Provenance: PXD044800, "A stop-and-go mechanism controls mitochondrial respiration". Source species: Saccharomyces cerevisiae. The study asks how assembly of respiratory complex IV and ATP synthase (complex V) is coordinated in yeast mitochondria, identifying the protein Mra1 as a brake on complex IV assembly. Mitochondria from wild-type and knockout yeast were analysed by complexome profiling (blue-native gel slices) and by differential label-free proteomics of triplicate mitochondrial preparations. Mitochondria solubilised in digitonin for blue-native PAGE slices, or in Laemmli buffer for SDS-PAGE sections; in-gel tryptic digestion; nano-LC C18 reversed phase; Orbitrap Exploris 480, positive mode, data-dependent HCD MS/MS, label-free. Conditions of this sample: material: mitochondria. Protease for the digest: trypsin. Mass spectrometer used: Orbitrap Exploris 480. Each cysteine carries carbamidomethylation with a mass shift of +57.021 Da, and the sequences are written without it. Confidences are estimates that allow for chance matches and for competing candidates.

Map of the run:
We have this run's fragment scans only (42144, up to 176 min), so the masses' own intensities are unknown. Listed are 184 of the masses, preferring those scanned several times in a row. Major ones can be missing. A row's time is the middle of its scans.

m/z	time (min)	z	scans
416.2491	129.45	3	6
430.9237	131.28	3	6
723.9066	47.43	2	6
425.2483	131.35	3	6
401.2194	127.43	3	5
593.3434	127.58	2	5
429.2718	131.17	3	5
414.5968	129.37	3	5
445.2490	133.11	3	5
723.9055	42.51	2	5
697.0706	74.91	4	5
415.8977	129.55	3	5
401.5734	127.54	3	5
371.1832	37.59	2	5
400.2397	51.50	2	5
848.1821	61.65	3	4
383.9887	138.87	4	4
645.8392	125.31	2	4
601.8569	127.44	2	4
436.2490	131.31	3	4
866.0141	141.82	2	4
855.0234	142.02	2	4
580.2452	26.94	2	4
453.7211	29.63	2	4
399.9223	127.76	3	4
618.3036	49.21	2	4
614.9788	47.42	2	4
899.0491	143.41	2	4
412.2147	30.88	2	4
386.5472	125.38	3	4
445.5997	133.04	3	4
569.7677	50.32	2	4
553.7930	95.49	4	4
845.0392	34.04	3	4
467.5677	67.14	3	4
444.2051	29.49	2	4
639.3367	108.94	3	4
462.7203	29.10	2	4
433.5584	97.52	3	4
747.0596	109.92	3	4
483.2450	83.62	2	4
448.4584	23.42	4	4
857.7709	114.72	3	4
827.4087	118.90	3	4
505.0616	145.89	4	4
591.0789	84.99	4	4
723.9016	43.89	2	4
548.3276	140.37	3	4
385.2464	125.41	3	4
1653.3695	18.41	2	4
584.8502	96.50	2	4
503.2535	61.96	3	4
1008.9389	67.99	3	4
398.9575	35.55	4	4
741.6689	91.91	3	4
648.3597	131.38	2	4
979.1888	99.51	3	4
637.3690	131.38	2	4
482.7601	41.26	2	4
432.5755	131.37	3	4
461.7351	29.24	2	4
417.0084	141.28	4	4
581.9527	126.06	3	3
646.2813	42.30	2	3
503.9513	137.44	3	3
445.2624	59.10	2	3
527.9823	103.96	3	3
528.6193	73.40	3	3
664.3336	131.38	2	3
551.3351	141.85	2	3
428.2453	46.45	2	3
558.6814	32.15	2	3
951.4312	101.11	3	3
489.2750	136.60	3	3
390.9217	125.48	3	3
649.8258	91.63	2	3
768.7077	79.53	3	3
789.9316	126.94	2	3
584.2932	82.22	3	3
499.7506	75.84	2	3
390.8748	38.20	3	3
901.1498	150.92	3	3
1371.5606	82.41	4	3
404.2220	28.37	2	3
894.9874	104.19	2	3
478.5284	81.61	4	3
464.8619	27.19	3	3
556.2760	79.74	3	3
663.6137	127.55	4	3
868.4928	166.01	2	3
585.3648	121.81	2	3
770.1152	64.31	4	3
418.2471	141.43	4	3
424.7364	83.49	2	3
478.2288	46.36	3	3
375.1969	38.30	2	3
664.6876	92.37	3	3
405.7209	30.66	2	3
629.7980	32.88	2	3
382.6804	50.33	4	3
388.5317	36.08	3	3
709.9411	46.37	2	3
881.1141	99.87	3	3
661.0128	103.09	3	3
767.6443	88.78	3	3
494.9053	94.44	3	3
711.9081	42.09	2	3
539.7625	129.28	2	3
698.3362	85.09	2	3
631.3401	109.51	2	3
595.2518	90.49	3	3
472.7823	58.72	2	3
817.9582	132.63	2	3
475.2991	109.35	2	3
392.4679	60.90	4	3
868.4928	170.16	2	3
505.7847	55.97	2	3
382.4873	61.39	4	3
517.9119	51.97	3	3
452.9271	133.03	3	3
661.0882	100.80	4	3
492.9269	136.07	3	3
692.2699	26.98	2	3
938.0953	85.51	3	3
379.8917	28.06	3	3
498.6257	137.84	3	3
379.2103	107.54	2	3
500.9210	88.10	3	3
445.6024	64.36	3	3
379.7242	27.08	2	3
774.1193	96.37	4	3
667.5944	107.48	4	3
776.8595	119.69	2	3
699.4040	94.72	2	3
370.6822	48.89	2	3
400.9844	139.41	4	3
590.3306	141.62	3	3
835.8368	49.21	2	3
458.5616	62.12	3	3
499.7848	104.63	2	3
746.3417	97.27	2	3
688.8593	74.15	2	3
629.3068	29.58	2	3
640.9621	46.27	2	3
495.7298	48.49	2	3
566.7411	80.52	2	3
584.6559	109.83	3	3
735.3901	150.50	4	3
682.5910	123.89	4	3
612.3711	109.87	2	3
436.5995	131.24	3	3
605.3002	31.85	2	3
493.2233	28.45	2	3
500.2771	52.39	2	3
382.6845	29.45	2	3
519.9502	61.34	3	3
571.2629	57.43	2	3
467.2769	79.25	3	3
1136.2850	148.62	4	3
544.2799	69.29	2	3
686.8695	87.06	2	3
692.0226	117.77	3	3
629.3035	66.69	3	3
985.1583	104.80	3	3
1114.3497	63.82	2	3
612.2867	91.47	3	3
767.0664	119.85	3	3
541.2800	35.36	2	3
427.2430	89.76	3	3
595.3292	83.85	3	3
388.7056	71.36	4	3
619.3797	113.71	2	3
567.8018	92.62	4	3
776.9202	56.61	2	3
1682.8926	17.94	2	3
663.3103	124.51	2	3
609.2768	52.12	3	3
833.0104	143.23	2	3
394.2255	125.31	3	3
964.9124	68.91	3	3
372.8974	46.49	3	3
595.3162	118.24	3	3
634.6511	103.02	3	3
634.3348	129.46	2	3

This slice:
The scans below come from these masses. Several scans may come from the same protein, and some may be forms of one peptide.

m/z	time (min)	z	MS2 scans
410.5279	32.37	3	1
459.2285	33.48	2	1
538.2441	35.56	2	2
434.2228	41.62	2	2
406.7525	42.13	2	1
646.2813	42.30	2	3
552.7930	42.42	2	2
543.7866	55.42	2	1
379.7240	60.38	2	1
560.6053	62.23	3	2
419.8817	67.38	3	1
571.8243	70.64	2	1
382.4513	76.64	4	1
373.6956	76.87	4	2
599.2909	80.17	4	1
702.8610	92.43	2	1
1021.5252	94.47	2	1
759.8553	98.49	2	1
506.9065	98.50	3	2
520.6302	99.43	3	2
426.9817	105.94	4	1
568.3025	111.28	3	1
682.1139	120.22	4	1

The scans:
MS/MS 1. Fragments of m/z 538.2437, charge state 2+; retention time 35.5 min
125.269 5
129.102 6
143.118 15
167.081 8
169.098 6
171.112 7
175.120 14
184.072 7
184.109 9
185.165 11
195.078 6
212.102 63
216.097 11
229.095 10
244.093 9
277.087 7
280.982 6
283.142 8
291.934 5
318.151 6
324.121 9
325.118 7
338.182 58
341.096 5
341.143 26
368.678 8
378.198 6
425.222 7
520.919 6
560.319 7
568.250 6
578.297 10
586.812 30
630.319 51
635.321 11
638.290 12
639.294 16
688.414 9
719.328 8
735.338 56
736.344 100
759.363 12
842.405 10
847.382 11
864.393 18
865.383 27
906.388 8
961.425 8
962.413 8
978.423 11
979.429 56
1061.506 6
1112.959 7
Best candidate: PNEPANDYR
Confidence: confident
Peak assignments: y1 = 175.120, y2 = 338.182, y5 = 638.290, y6 = 735.338, y7 = 864.393, y8 = 978.423, b2 = 212.102, b3 = 341.143, b2-NH3 = 195.078, b3-NH3 = 324.121, a2 = 184.109, internal-PAN = 283.142

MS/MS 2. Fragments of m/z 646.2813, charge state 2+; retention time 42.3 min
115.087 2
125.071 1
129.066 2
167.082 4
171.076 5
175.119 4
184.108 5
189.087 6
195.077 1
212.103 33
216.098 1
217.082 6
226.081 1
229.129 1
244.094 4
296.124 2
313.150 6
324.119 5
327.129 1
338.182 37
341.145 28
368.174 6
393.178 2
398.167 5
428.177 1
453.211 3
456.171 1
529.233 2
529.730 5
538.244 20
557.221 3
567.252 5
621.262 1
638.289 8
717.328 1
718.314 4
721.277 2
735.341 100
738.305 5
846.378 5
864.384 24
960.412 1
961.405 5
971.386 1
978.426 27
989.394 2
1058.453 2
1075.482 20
Relative to scan 1, this peptide measures about 216.08 Da heavier. The peaks in common include scan 1's y1, y2, y5, y6, y7 and y8. Shifted by that mass: that scan's b2 to 428.177 (b4 here), b3 to 557.221 (b5 here).
Best candidate: TDPNEPANDYR
Confidence: confident
Peak assignments: y1 = 175.119, y2 = 338.182, y3 = 453.211, y4 = 567.252, y5 = 638.289, y6 = 735.341, y6++ = 368.174, y7 = 864.384, y8 = 978.426, y9 = 1075.482, y9++ = 538.244, b2 = 217.082, b4 = 428.177, b5 = 557.221, y5-NH3 = 621.262, y6-H2O = 717.328, y6-NH3 = 718.314, y7-H2O = 846.378, y8-H2O = 960.412, y8-NH3 = 961.405, y9-NH3 = 1058.453, y9-H2O++ = 529.233, y9-NH3++ = 529.730, b3-H2O = 296.124, a2 = 189.087, internal-PN-CO = 184.108, internal-PN = 212.103, internal-NE-CO = 216.098, internal-NE-H2O = 226.081, internal-NE = 244.094, internal-DPN = 327.129, internal-PNE = 341.145, internal-PAND = 398.167, internal-DPNE = 456.171

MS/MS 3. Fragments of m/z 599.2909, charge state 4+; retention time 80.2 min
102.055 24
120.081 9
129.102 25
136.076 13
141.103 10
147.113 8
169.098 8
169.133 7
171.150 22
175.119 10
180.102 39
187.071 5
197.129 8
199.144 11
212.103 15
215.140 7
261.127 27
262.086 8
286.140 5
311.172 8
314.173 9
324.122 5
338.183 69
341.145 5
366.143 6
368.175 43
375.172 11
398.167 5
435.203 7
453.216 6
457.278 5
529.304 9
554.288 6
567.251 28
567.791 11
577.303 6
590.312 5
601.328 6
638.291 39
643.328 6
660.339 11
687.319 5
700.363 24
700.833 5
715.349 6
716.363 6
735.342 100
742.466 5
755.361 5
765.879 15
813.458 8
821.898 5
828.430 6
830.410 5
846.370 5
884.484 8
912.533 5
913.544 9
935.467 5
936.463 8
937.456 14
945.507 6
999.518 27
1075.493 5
Against scan 2, this peptide measures about 1102.59 Da heavier. The peaks in common include that scan's y1, y2, y3, y4, y5, y6, y6++ and y9.
Best candidate: IM[+15.9949]NPDKIFKTDPNEPANDYR
Confidence: confident
Peak assignments: y1 = 175.119, y2 = 338.183, y3 = 453.216, y4 = 567.251, y5 = 638.291, y6 = 735.342, y6++ = 368.175, y9 = 1075.493, b2 = 261.127, b3 = 375.172, b6 = 715.349, b7 = 828.430, b11++ = 660.339, b13++ = 765.879, b14++ = 830.410, y3-H2O = 435.203, y7-H2O = 846.370, b2-CH4SO = 197.129, b3-CH4SO = 311.172, b14-NH3++ = 821.898, internal-PA-CO = 141.103, internal-PA = 169.098, internal-NP = 212.103, internal-M[+15.9949]N = 262.086, internal-PNE = 341.145, internal-PAND = 398.167, imm(E) = 102.055, imm(F) = 120.081, imm(Y) = 136.076

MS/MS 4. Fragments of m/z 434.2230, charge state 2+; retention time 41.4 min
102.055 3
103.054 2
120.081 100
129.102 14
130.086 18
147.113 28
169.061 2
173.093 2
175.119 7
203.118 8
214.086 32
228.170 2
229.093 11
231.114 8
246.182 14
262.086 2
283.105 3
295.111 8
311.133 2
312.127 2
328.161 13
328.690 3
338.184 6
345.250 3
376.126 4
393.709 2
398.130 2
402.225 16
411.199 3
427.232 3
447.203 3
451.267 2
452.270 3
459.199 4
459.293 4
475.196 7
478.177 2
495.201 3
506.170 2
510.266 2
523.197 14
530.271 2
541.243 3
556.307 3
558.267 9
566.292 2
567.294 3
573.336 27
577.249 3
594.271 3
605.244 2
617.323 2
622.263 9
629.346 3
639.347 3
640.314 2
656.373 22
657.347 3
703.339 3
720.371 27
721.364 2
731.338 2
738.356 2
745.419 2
Best candidate: FM[+15.9949]NNVVK
Confidence: confident
Peak assignments: y1 = 147.113, y2 = 246.182, y3 = 345.250, y4 = 459.293, y5 = 573.336, y6 = 720.371, b2 = 295.111, b4 = 523.197, b5 = 622.263, y1-H2O = 129.102, y1-NH3 = 130.086, y2-H2O = 228.170, y5-NH3 = 556.307, y6-CH4SO = 656.373, y6-NH3 = 703.339, b2-CH4SO = 231.114, b4-CH4SO = 459.199, b4-NH3 = 506.170, b5-CH4SO = 558.267, b5-NH3 = 605.244, a4 = 495.201, a5 = 594.271, precursor-CH4SO++ = 402.225, internal-NN = 229.093, internal-M[+15.9949]N = 262.086, internal-NNV = 328.161, internal-M[+15.9949]NN = 376.126, internal-NNVV = 427.232, internal-M[+15.9949]NNV = 475.196, imm(F) = 120.081

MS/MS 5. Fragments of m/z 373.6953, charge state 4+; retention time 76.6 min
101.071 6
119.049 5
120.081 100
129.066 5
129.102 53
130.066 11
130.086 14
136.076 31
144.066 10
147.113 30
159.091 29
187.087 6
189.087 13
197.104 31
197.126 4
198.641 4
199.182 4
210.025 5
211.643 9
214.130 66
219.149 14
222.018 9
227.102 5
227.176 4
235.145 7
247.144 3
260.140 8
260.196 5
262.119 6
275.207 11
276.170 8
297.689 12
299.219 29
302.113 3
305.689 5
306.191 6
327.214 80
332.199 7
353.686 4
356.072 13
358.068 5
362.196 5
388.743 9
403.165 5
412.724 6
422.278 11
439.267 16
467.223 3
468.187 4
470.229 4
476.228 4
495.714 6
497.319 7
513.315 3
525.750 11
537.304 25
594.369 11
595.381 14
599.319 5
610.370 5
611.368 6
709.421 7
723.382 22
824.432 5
Best candidate: GRIPEDTWDFKK
Confidence: confident
Peak assignments: y1 = 147.113, y2 = 275.207, y3 = 422.278, y3++ = 211.643, y4 = 537.304, y5 = 723.382, y5++ = 362.196, y6 = 824.432, y6++ = 412.724, y7++ = 470.229, b2 = 214.130, b3 = 327.214, y1-H2O = 129.102, y1-NH3 = 130.086, y5-NH3++ = 353.686, y8-H2O++ = 525.750, b2-NH3 = 197.104, a3 = 299.219, internal-PE = 227.102, internal-FK = 276.170, internal-WD = 302.113, internal-DTW = 403.165, imm(F) = 120.081, imm(W) = 159.091

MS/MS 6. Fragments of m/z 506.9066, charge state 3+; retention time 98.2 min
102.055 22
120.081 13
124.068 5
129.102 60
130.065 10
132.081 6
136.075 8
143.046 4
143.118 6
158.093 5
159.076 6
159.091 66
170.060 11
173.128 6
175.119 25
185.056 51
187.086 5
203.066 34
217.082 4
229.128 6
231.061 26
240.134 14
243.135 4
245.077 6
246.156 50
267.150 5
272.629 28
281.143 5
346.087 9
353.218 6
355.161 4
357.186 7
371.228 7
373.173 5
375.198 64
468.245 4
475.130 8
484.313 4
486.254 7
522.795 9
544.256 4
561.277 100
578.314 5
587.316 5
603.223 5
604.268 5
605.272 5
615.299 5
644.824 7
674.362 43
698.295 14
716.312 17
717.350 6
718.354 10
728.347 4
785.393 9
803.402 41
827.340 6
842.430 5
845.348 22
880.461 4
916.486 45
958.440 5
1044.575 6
Best candidate: DDDEKLELWEAR
Confidence: confident
Peak assignments: y1 = 175.119, y2 = 246.156, y3 = 375.198, y4 = 561.277, y4++ = 281.143, y5 = 674.362, y6 = 803.402, y7 = 916.486, y8 = 1044.575, y8++ = 522.795, y9++ = 587.316, y10++ = 644.824, b2 = 231.061, b3 = 346.087, b4 = 475.130, b5 = 603.223, b6 = 716.312, b7 = 845.348, b8 = 958.440, y1-NH3 = 158.093, y2-NH3 = 229.128, y3-H2O = 357.186, y4-NH3 = 544.256, y4-NH3++ = 272.629, y6-H2O = 785.393, y9-H2O++ = 578.314, b6-H2O = 698.295, b7-H2O = 827.340, a2 = 203.066, internal-DE-CO = 217.082, internal-LE = 243.135, internal-DE = 245.077, internal-EKL-H2O = 353.218, internal-DEK-H2O = 355.161, internal-EKL = 371.228, internal-DEK = 373.173, internal-KLEL = 484.313, internal-DEKL = 486.254, imm(E) = 102.055, imm(W) = 159.091

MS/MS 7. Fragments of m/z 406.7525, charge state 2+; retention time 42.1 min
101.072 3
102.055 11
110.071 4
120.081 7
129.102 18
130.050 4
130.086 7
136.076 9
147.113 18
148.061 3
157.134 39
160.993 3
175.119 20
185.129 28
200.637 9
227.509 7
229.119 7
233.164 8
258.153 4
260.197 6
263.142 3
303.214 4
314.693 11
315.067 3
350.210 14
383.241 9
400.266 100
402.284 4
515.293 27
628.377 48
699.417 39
Best candidate: LAIDPKR
Confidence: confident
Peak assignments: y1 = 175.119, y2 = 303.214, y3 = 400.266, y4 = 515.293, y4++ = 258.153, y5 = 628.377, y5++ = 314.693, y6 = 699.417, y6++ = 350.210, b2 = 185.129, y3-NH3 = 383.241, a2 = 157.134, internal-ID = 229.119

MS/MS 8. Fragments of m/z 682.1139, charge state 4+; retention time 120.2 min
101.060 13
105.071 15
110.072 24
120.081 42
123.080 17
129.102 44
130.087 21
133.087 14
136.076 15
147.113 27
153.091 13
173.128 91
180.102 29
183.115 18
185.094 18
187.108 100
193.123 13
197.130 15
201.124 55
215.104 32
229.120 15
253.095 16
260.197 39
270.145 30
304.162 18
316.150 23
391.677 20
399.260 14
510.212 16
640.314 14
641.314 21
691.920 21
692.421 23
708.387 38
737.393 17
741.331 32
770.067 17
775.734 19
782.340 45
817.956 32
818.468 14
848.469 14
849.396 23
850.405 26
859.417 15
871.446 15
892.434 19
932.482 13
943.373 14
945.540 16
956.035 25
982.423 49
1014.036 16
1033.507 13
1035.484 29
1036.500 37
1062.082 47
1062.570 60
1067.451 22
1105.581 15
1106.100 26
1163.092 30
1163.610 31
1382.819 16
Best candidate: LSSLDSPDYLHDPVKIDKVVEDLK
Confidence: probable
Peak assignments: y1 = 147.113, y2 = 260.197, y8 = 945.540, y12 = 1382.819, y12++ = 691.920, y14++ = 817.956, y16++ = 956.035, y18++ = 1062.082, y18+++ = 708.387, y19++ = 1105.581, y19+++ = 737.393, y20++ = 1163.092, y20+++ = 775.734, y23+++ = 871.446, b2 = 201.124, y1-H2O = 129.102, y1-NH3 = 130.087, b2-H2O = 183.115, b3-H2O = 270.145, a2 = 173.128, internal-SLD = 316.150, imm(H) = 110.072, imm(Y) = 136.076, y12++ isotope = 692.421

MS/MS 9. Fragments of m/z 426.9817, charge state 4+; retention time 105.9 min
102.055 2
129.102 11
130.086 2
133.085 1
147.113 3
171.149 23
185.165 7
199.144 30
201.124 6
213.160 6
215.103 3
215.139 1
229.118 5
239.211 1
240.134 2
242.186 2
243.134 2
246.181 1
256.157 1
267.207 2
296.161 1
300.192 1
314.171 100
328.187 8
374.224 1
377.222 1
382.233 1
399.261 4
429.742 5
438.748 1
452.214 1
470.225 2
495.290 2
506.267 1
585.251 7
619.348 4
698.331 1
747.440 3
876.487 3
Best candidate: ETKEDLIEKLEMVK
Confidence: confident
Peak assignments: y1 = 147.113, y2 = 246.181, y3 = 377.222, y4 = 506.267, y5 = 619.348, y6 = 747.440, y6++ = 374.224, y7 = 876.487, y7++ = 438.748, y8++ = 495.290, y1-H2O = 129.102, y1-NH3 = 130.086, y7-H2O++ = 429.742, b4-H2O = 470.225, b5-H2O = 585.251, b6-H2O = 698.331, a1 = 102.055

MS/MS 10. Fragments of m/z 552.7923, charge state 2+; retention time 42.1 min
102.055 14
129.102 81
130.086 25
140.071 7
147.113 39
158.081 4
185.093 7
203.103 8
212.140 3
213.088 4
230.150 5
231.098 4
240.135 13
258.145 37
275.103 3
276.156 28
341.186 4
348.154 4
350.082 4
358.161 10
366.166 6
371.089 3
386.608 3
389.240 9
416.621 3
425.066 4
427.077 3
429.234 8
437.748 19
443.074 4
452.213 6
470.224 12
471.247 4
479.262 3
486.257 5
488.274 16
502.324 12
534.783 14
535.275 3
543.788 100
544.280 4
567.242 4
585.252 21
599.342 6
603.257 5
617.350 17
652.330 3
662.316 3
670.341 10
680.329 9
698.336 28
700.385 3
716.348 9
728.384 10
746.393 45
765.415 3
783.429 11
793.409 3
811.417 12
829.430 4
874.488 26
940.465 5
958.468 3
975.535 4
Best candidate: ETKEDLIEK
Confidence: confident
Peak assignments: y1 = 147.113, y2 = 276.156, y3 = 389.240, y4 = 502.324, y5 = 617.350, y6 = 746.393, y7 = 874.488, y7++ = 437.748, y8 = 975.535, y8++ = 488.274, b2 = 231.098, b5 = 603.257, b6 = 716.348, b7 = 829.430, b8 = 958.468, y1-H2O = 129.102, y1-NH3 = 130.086, y2-H2O = 258.145, y5-H2O = 599.342, y6-H2O = 728.384, y7-NH3++ = 429.234, y8-H2O++ = 479.262, b2-H2O = 213.088, b3-H2O = 341.186, b4-H2O = 470.224, b5-H2O = 585.252, b6-H2O = 698.336, b7-H2O = 811.417, b8-H2O = 940.465, a1 = 102.055, a2 = 203.103, precursor-H2O++ = 543.788, precursor-NH3++ = 544.280, internal-TK-H2O = 212.140, internal-TK = 230.150, internal-EDL = 358.161, internal-EDLI = 471.247, internal-KEDL = 486.257

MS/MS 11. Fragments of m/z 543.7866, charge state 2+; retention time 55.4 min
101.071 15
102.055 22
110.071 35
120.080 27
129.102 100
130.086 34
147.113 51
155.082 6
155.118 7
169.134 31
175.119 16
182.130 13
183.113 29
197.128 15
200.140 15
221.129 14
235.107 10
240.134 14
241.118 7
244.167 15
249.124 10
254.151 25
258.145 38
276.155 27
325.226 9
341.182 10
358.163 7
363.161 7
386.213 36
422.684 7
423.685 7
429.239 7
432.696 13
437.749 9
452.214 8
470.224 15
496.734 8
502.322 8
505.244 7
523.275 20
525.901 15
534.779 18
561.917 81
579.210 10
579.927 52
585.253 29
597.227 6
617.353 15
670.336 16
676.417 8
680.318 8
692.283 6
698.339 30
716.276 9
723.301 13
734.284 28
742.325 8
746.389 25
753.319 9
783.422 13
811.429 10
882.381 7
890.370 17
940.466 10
Against scan 10, the neutral mass is about 18.01 Da lighter. The peaks in common include that scan's y1, y2, y4, y5, y6 and y7++. Shifted by that mass: that scan's b5 to 585.253, b6 to 698.339, b7 to 811.429, b8 to 940.466.
Best candidate: [-18.0106]-ETKEDLIEK
Confidence: likely
Peak assignments: y1 = 147.113, y2 = 276.155, y4 = 502.322, y5 = 617.353, y6 = 746.389, y7++ = 437.749, b3 = 341.182, b4 = 470.224, b5 = 585.253, b6 = 698.339, b7 = 811.429, b8 = 940.466, y1-H2O = 129.102, y1-NH3 = 130.086, y2-H2O = 258.145, y7-NH3++ = 429.239, b4-H2O = 452.214, b6-H2O = 680.318, a7 = 783.422, precursor-H2O++ = 534.779, internal-EDL = 358.163, imm(E) = 102.055

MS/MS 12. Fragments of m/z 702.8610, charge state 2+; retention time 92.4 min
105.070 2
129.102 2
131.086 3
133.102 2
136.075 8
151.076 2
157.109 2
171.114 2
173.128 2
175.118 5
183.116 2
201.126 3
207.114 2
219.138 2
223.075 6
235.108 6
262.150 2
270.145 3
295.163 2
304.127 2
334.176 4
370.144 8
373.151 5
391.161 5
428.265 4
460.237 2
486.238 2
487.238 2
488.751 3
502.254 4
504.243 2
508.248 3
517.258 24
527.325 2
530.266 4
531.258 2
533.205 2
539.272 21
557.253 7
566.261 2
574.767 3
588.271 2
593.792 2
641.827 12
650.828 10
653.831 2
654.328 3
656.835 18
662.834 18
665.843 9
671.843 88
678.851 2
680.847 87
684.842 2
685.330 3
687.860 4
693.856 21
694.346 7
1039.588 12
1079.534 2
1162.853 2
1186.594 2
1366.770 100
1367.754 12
Best candidate: no reliable match

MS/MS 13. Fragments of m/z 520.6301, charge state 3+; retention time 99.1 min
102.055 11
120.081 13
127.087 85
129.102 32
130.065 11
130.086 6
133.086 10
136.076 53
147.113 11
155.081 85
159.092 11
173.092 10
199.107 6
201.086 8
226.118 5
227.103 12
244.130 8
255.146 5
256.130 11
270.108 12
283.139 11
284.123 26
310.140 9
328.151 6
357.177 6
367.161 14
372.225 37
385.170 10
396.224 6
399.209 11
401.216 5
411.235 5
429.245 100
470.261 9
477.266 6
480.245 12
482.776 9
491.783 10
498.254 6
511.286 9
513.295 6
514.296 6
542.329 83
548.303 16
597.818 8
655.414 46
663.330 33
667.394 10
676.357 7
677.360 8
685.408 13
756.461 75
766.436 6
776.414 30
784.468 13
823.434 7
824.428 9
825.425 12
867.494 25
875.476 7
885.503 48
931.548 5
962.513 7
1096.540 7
Best candidate: KVALWSVLDADKSK
Confidence: confident
Peak assignments: y1 = 147.113, y4 = 477.266, y5 = 548.303, y6 = 663.330, y7 = 776.414, y8 = 875.476, y9 = 962.513, b6 = 685.408, b7 = 784.468, y1-H2O = 129.102, y1-NH3 = 130.086, b6-H2O = 667.394, imm(W) = 159.092

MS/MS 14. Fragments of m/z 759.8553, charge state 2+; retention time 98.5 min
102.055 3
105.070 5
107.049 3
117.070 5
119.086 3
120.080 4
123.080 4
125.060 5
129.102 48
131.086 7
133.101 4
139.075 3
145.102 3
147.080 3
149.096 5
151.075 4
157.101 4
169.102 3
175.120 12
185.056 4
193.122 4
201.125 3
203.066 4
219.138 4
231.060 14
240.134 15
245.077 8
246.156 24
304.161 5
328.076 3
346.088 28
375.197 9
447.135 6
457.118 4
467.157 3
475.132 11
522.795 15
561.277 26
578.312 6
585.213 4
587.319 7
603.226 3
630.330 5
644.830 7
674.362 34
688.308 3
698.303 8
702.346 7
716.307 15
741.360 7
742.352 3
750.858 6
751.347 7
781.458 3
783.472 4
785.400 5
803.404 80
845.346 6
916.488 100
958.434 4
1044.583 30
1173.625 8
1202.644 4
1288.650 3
Same neutral mass as scan 6, in a different charge state and at about the same time. Shared peaks include that scan's y4, y5, y6, y7, y8, y8++, y9++ and y10++.
Best candidate: DDDEKLELWEAR
Confidence: confident
Peak assignments: y1 = 175.120, y2 = 246.156, y3 = 375.197, y4 = 561.277, y5 = 674.362, y6 = 803.404, y7 = 916.488, y8 = 1044.583, y8++ = 522.795, y9 = 1173.625, y9++ = 587.319, y10 = 1288.650, y10++ = 644.830, y11++ = 702.346, b2 = 231.060, b3 = 346.088, b4 = 475.132, b5 = 603.226, b6 = 716.307, b7 = 845.346, b8 = 958.434, y6-H2O = 785.400, y9-H2O++ = 578.312, b3-H2O = 328.076, b4-H2O = 457.118, b5-H2O = 585.213, b6-H2O = 698.303, a2 = 203.066, a4 = 447.135, precursor-H2O++ = 750.858, precursor-NH3++ = 751.347, internal-DE = 245.077, imm(E) = 102.055

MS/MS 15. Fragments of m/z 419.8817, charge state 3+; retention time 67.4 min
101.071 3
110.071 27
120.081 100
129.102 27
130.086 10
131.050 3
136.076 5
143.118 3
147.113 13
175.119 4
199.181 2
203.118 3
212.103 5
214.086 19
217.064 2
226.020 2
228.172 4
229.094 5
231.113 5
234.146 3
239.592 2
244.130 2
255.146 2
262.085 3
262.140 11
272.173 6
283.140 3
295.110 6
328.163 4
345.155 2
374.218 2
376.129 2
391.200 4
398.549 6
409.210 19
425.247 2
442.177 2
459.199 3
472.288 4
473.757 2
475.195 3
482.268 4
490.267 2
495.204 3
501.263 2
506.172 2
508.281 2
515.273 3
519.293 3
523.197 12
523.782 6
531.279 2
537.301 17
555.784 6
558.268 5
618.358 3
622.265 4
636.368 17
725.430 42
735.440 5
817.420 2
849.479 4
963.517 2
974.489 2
Against scan 4, the neutral mass is about 390.19 Da heavier. Recurring here: that scan's b2, b4, b5 and y1. Moved by the same mass: that scan's y2 to 636.368 (y5 here), y3 to 735.440 (y6 here), y4 to 849.479 (y7 here), y5 to 963.517 (y8 here).
Best candidate: FM[+15.9949]NNVVKFDK
Confidence: confident
Peak assignments: y1 = 147.113, y2 = 262.140, y3 = 409.210, y4 = 537.301, y5 = 636.368, y6 = 735.440, y7 = 849.479, y7++ = 425.247, y8 = 963.517, y8++ = 482.268, y9++ = 555.784, b2 = 295.110, b4 = 523.197, b5 = 622.265, y1-H2O = 129.102, y1-NH3 = 130.086, y2-H2O = 244.130, y3-H2O = 391.200, y4-H2O = 519.293, y5-H2O = 618.358, y8-NH3++ = 473.757, y9-CH4SO++ = 523.782, b2-CH4SO = 231.113, b3-CH4SO = 345.155, b4-CH4SO = 459.199, b4-NH3 = 506.172, b5-CH4SO = 558.268, a4 = 495.204, precursor-CH4SO+++ = 398.549, internal-VK = 228.172, internal-NN = 229.094, internal-M[+15.9949]N = 262.085, internal-NNV = 328.163, internal-M[+15.9949]NN = 376.129, internal-M[+15.9949]NNV = 475.195, internal-VKFD = 490.267, imm(F) = 120.081

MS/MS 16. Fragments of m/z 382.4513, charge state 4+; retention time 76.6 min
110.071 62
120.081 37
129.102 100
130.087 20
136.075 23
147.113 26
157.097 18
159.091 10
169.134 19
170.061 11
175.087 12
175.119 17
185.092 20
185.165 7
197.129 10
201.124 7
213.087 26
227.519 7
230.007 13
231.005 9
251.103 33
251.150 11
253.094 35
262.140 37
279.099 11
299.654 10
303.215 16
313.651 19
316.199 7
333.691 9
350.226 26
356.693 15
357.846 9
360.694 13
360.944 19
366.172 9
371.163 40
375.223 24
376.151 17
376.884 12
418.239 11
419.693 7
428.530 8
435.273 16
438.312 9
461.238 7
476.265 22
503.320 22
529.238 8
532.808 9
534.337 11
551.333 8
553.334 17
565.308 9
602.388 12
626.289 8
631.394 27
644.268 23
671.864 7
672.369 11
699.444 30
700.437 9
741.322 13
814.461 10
Best candidate: SPDYLHDPVKIDK
Confidence: confident
Peak assignments: y1 = 147.113, y2 = 262.140, y3 = 375.223, y4 = 503.320, y5 = 602.388, y6 = 699.444, y6++ = 350.226, y7 = 814.461, y8++ = 476.265, y9++ = 532.808, y11++ = 671.864, y12++++ = 360.694, b2 = 185.092, y1-H2O = 129.102, y1-NH3 = 130.087, a2 = 157.097, internal-PDY = 376.151, internal-DYLH = 529.238, internal-PVKID = 553.334, internal-PDYLHD = 741.322, imm(H) = 110.071, imm(Y) = 136.075, y12++++ isotope = 360.944

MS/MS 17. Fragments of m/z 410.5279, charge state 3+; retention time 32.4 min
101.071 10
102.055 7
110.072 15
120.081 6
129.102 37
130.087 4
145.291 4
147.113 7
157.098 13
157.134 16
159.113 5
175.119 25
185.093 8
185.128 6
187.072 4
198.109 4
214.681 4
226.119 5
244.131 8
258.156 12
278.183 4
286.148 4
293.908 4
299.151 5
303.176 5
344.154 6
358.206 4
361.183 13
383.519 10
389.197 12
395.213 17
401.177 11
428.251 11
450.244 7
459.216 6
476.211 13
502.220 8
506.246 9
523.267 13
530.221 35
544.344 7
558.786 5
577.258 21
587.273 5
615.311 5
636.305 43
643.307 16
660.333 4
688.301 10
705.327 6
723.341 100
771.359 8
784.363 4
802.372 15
Best candidate: [+27.9949]-TRDEIQHM[+15.9949]R
Confidence: likely
Lower-ranked matches: T[+27.9949]RDEIQHM[+15.9949]R [unlikely]
Peak assignments for the first candidate: y1 = 175.119, y3 = 459.216, y4 = 587.273, b2 = 286.148, b3 = 401.177, b4 = 530.221, b5 = 643.307, b6 = 771.359, y3-CH4SO = 395.213, a1 = 102.055, a2 = 258.156, a5 = 615.311, precursor-CH4SO+++ = 389.197, imm(Q) = 101.071, imm(H) = 110.072

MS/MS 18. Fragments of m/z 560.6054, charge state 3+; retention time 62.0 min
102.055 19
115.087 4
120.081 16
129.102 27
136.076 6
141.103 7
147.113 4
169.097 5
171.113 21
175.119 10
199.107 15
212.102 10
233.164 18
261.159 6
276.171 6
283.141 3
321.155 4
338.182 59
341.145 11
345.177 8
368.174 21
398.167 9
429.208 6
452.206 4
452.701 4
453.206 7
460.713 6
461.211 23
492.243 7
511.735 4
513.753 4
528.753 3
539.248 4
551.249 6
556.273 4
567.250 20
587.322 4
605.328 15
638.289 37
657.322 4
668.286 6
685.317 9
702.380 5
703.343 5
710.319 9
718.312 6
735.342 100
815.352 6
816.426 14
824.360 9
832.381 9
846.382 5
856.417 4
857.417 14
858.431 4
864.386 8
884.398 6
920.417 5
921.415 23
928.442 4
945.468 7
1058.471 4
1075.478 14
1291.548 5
Relative to scan 2, the neutral mass is about 388.25 Da heavier. Shared peaks include scan 2's y2, y3, y4, y5, y6, y6++, y7 and y9. Shifted by that mass: scan 2's b2 to 605.328 (b5 here), b4 to 816.426 (b7 here), b5 to 945.468 (b8 here).
Best candidate: IFKTDPNEPANDYR
Confidence: confident
Peak assignments: y1 = 175.119, y2 = 338.182, y3 = 453.206, y4 = 567.250, y5 = 638.289, y6 = 735.342, y6++ = 368.174, y7 = 864.386, y9 = 1075.478, y11 = 1291.548, y12++ = 710.319, b2 = 261.159, b5 = 605.328, b6 = 702.380, b7 = 816.426, b8 = 945.468, y2-NH3 = 321.155, y6-NH3 = 718.312, y7-H2O = 846.382, b5-H2O = 587.322, b8-NH3 = 928.442, a2 = 233.164, internal-PA-CO = 141.103, internal-PA = 169.097, internal-PN = 212.102, internal-FK = 276.171, internal-PAN = 283.141, internal-PNE = 341.145, internal-KTD = 345.177, internal-PAND = 398.167, internal-FKTD = 492.243, imm(E) = 102.055, imm(F) = 120.081, imm(Y) = 136.076

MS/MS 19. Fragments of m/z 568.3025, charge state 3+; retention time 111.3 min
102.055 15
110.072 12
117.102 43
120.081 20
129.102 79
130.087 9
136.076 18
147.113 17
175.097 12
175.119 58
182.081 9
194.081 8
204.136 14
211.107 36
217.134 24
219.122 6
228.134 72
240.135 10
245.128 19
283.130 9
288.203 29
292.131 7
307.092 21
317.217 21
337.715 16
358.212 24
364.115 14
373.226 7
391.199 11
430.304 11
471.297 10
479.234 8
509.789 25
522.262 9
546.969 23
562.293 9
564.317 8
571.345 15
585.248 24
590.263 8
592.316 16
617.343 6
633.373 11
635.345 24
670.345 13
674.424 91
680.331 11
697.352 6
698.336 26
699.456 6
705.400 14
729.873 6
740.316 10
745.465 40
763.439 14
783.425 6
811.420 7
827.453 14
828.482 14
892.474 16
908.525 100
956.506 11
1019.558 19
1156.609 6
Best candidate: [-18.0106]-ETKEDLIEKLEM[+15.9949]VK
Confidence: unlikely
Peak assignments: y1 = 147.113, y4 = 522.262, y5 = 635.345, y6 = 763.439, y7 = 892.474, y10++ = 617.343, b5 = 585.248, b6 = 698.336, b7 = 811.420, y1-H2O = 129.102, y1-NH3 = 130.087, y5-CH4SO = 571.345, y7-CH4SO = 828.482, b6-H2O = 680.331, a6 = 670.345, a7 = 783.425, precursor-CH4SO+++ = 546.969, imm(E) = 102.055

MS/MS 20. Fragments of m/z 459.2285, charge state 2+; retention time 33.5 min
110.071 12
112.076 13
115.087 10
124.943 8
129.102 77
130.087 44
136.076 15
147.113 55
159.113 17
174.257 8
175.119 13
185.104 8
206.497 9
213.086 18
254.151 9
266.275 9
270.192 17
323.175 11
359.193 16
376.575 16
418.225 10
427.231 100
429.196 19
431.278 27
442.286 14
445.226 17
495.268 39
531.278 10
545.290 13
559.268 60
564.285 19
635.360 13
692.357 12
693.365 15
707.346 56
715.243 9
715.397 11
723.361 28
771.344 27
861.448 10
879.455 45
Best candidate: [+27.9949]-RIM[+15.9949]NPDK
Confidence: probable
Peak assignments: y1 = 147.113, y3 = 359.193, b1 = 185.104, b3 = 445.226, b4 = 559.268, b6 = 771.344, y1-H2O = 129.102, y1-NH3 = 130.087, b4-CH4SO = 495.268, b6-CH4SO = 707.346, a2 = 270.192, precursor-CH4SO++ = 427.231

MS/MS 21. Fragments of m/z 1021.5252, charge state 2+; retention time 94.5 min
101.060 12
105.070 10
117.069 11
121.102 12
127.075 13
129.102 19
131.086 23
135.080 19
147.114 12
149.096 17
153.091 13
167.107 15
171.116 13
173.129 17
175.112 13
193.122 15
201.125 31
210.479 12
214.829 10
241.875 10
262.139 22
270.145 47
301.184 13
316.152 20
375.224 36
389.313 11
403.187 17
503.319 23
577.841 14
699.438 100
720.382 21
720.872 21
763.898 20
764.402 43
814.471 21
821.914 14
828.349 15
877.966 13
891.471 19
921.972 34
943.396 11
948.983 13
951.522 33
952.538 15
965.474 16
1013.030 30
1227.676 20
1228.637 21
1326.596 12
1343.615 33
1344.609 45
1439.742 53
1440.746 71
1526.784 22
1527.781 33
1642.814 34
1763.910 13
Relative to scan 16, this peptide measures about 515.26 Da heavier. Recurring here: that scan's y1, y2, y3, y4, y6 and y7.
Best candidate: LSSLDSPDYLHDPVKIDK
Confidence: confident
Peak assignments: y1 = 147.114, y2 = 262.139, y3 = 375.224, y4 = 503.319, y6 = 699.438, y7 = 814.471, y8 = 951.522, y10 = 1227.676, y12 = 1439.742, y12++ = 720.382, y13 = 1526.784, y13++ = 763.898, y15++ = 877.966, b2 = 201.125, b12 = 1343.615, y1-H2O = 129.102, b3-H2O = 270.145, b16-NH3 = 1763.910, a2 = 173.129, precursor-NH3++ = 1013.030, internal-SLD = 316.152, b12 isotope = 1344.609, y12 isotope = 1440.746, y13 isotope = 1527.781

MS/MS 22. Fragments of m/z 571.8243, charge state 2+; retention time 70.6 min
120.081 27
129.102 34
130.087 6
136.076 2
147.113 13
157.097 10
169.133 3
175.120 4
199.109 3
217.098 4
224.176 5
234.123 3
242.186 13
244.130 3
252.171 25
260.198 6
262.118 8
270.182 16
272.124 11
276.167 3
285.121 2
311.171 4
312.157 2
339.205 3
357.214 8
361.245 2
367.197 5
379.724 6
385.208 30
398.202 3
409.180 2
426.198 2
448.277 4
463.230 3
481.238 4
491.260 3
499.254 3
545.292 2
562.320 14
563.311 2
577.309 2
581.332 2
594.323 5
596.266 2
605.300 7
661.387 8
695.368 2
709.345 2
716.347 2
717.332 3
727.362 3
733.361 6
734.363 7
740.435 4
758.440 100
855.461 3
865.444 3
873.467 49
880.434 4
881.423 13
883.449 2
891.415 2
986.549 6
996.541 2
Best candidate: [+27.9949]-KIDPVNSTLK
Confidence: probable
Peak assignments: y1 = 147.113, y2 = 260.198, y3 = 361.245, y4 = 448.277, y5 = 562.320, y6 = 661.387, y7 = 758.440, y7++ = 379.724, y8 = 873.467, y9 = 986.549, b1 = 157.097, b2 = 270.182, b3 = 385.208, b5 = 581.332, b6 = 695.368, b8 = 883.449, b9 = 996.541, y1-NH3 = 130.087, y5-NH3 = 545.292, y7-H2O = 740.435, y8-H2O = 855.461, b2-H2O = 252.171, b3-H2O = 367.197, b8-H2O = 865.444, a1 = 129.102, a2 = 242.186, a3 = 357.214, precursor-NH3++ = 563.311, internal-PVN = 311.171, internal-DPV = 312.157, internal-PVNS = 398.202, internal-DPVN = 426.198, internal-PVNST = 499.254

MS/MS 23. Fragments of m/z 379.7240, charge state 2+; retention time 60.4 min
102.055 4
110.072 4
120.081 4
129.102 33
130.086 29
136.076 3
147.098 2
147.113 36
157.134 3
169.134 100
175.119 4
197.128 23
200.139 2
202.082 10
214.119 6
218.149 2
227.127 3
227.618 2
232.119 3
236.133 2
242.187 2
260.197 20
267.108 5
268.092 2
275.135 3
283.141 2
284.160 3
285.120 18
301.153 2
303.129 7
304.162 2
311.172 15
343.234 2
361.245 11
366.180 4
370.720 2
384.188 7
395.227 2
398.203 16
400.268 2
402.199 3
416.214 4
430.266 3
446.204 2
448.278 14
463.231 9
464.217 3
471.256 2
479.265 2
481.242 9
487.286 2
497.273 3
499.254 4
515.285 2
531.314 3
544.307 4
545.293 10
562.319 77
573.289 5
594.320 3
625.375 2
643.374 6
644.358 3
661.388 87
Against scan 22, the neutral mass is about 384.20 Da lighter. Recurring here: that scan's y1, y2, y3, y4, y5 and y6. Moved by the same mass: scan 22's b5 to 197.128 (b2 here), b6 to 311.172 (b3 here), b8 to 499.254 (b5 here).
Best candidate: PVNSTLK
Confidence: confident
Peak assignments: y1 = 147.113, y2 = 260.197, y3 = 361.245, y4 = 448.278, y5 = 562.319, y6 = 661.388, b2 = 197.128, b3 = 311.172, b4 = 398.203, b5 = 499.254, y1-H2O = 129.102, y1-NH3 = 130.086, y2-H2O = 242.187, y3-H2O = 343.234, y4-H2O = 430.266, y5-H2O = 544.307, y5-NH3 = 545.293, y6-H2O = 643.374, y6-NH3 = 644.358, b5-H2O = 481.242, b6-H2O = 594.320, a2 = 169.134, a5 = 471.256, precursor-H2O++ = 370.720, internal-NS = 202.082, internal-VN = 214.119, internal-VNS-H2O = 283.141, internal-NST-H2O = 285.120, internal-VNS = 301.153, internal-NST = 303.129, internal-VNST = 402.199, internal-NSTL = 416.214

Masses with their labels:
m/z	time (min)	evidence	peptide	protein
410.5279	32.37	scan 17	[+27.9949]-TRDEIQHM[+15.9949]R (uncertain)	PDA1, if the peptide is right
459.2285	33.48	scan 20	[+27.9949]-RIM[+15.9949]NPDK	DLD1
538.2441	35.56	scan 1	PNEPANDYR	DLD1
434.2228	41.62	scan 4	FM[+15.9949]NNVVK	DLD1
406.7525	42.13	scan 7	LAIDPKR	DLD1
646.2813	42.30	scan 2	TDPNEPANDYR	DLD1
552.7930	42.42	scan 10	ETKEDLIEK	DLD1
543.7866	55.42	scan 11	[-18.0106]-ETKEDLIEK (uncertain)	DLD1, if the peptide is right
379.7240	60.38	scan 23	PVNSTLK	DLD1
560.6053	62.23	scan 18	IFKTDPNEPANDYR	DLD1
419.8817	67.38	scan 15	FM[+15.9949]NNVVKFDK	DLD1
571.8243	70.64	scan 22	[+27.9949]-KIDPVNSTLK	DLD1
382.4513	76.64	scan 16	SPDYLHDPVKIDK	DLD1
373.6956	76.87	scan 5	GRIPEDTWDFKK	PDA1
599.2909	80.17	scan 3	IM[+15.9949]NPDKIFKTDPNEPANDYR	DLD1
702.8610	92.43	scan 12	no label	-
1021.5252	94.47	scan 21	LSSLDSPDYLHDPVKIDK	DLD1
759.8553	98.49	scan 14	DDDEKLELWEAR	DLD1
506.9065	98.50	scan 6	DDDEKLELWEAR	DLD1
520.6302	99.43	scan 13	KVALWSVLDADKSK	DLD1
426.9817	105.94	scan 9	ETKEDLIEKLEMVK	DLD1
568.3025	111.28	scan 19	[-18.0106]-ETKEDLIEKLEM[+15.9949]VK (only a guess)	DLD1, if the peptide is right
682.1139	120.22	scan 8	LSSLDSPDYLHDPVKIDKVVEDLK	DLD1

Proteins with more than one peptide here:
- Scans 1, 2, 3, 4, 6, 7, 8, 9, 10, 13, 14, 15, 16, 18, 20, 21, 22 and 23: 17 peptides of D-lactate dehydrogenase [cytochrome] 1, mitochondrial (DLD1, P32891). These scans cover residues 68-115, 206-215, 425-450 and 561-587 of its 587 residues. Scans 11 and 19 may belong here too.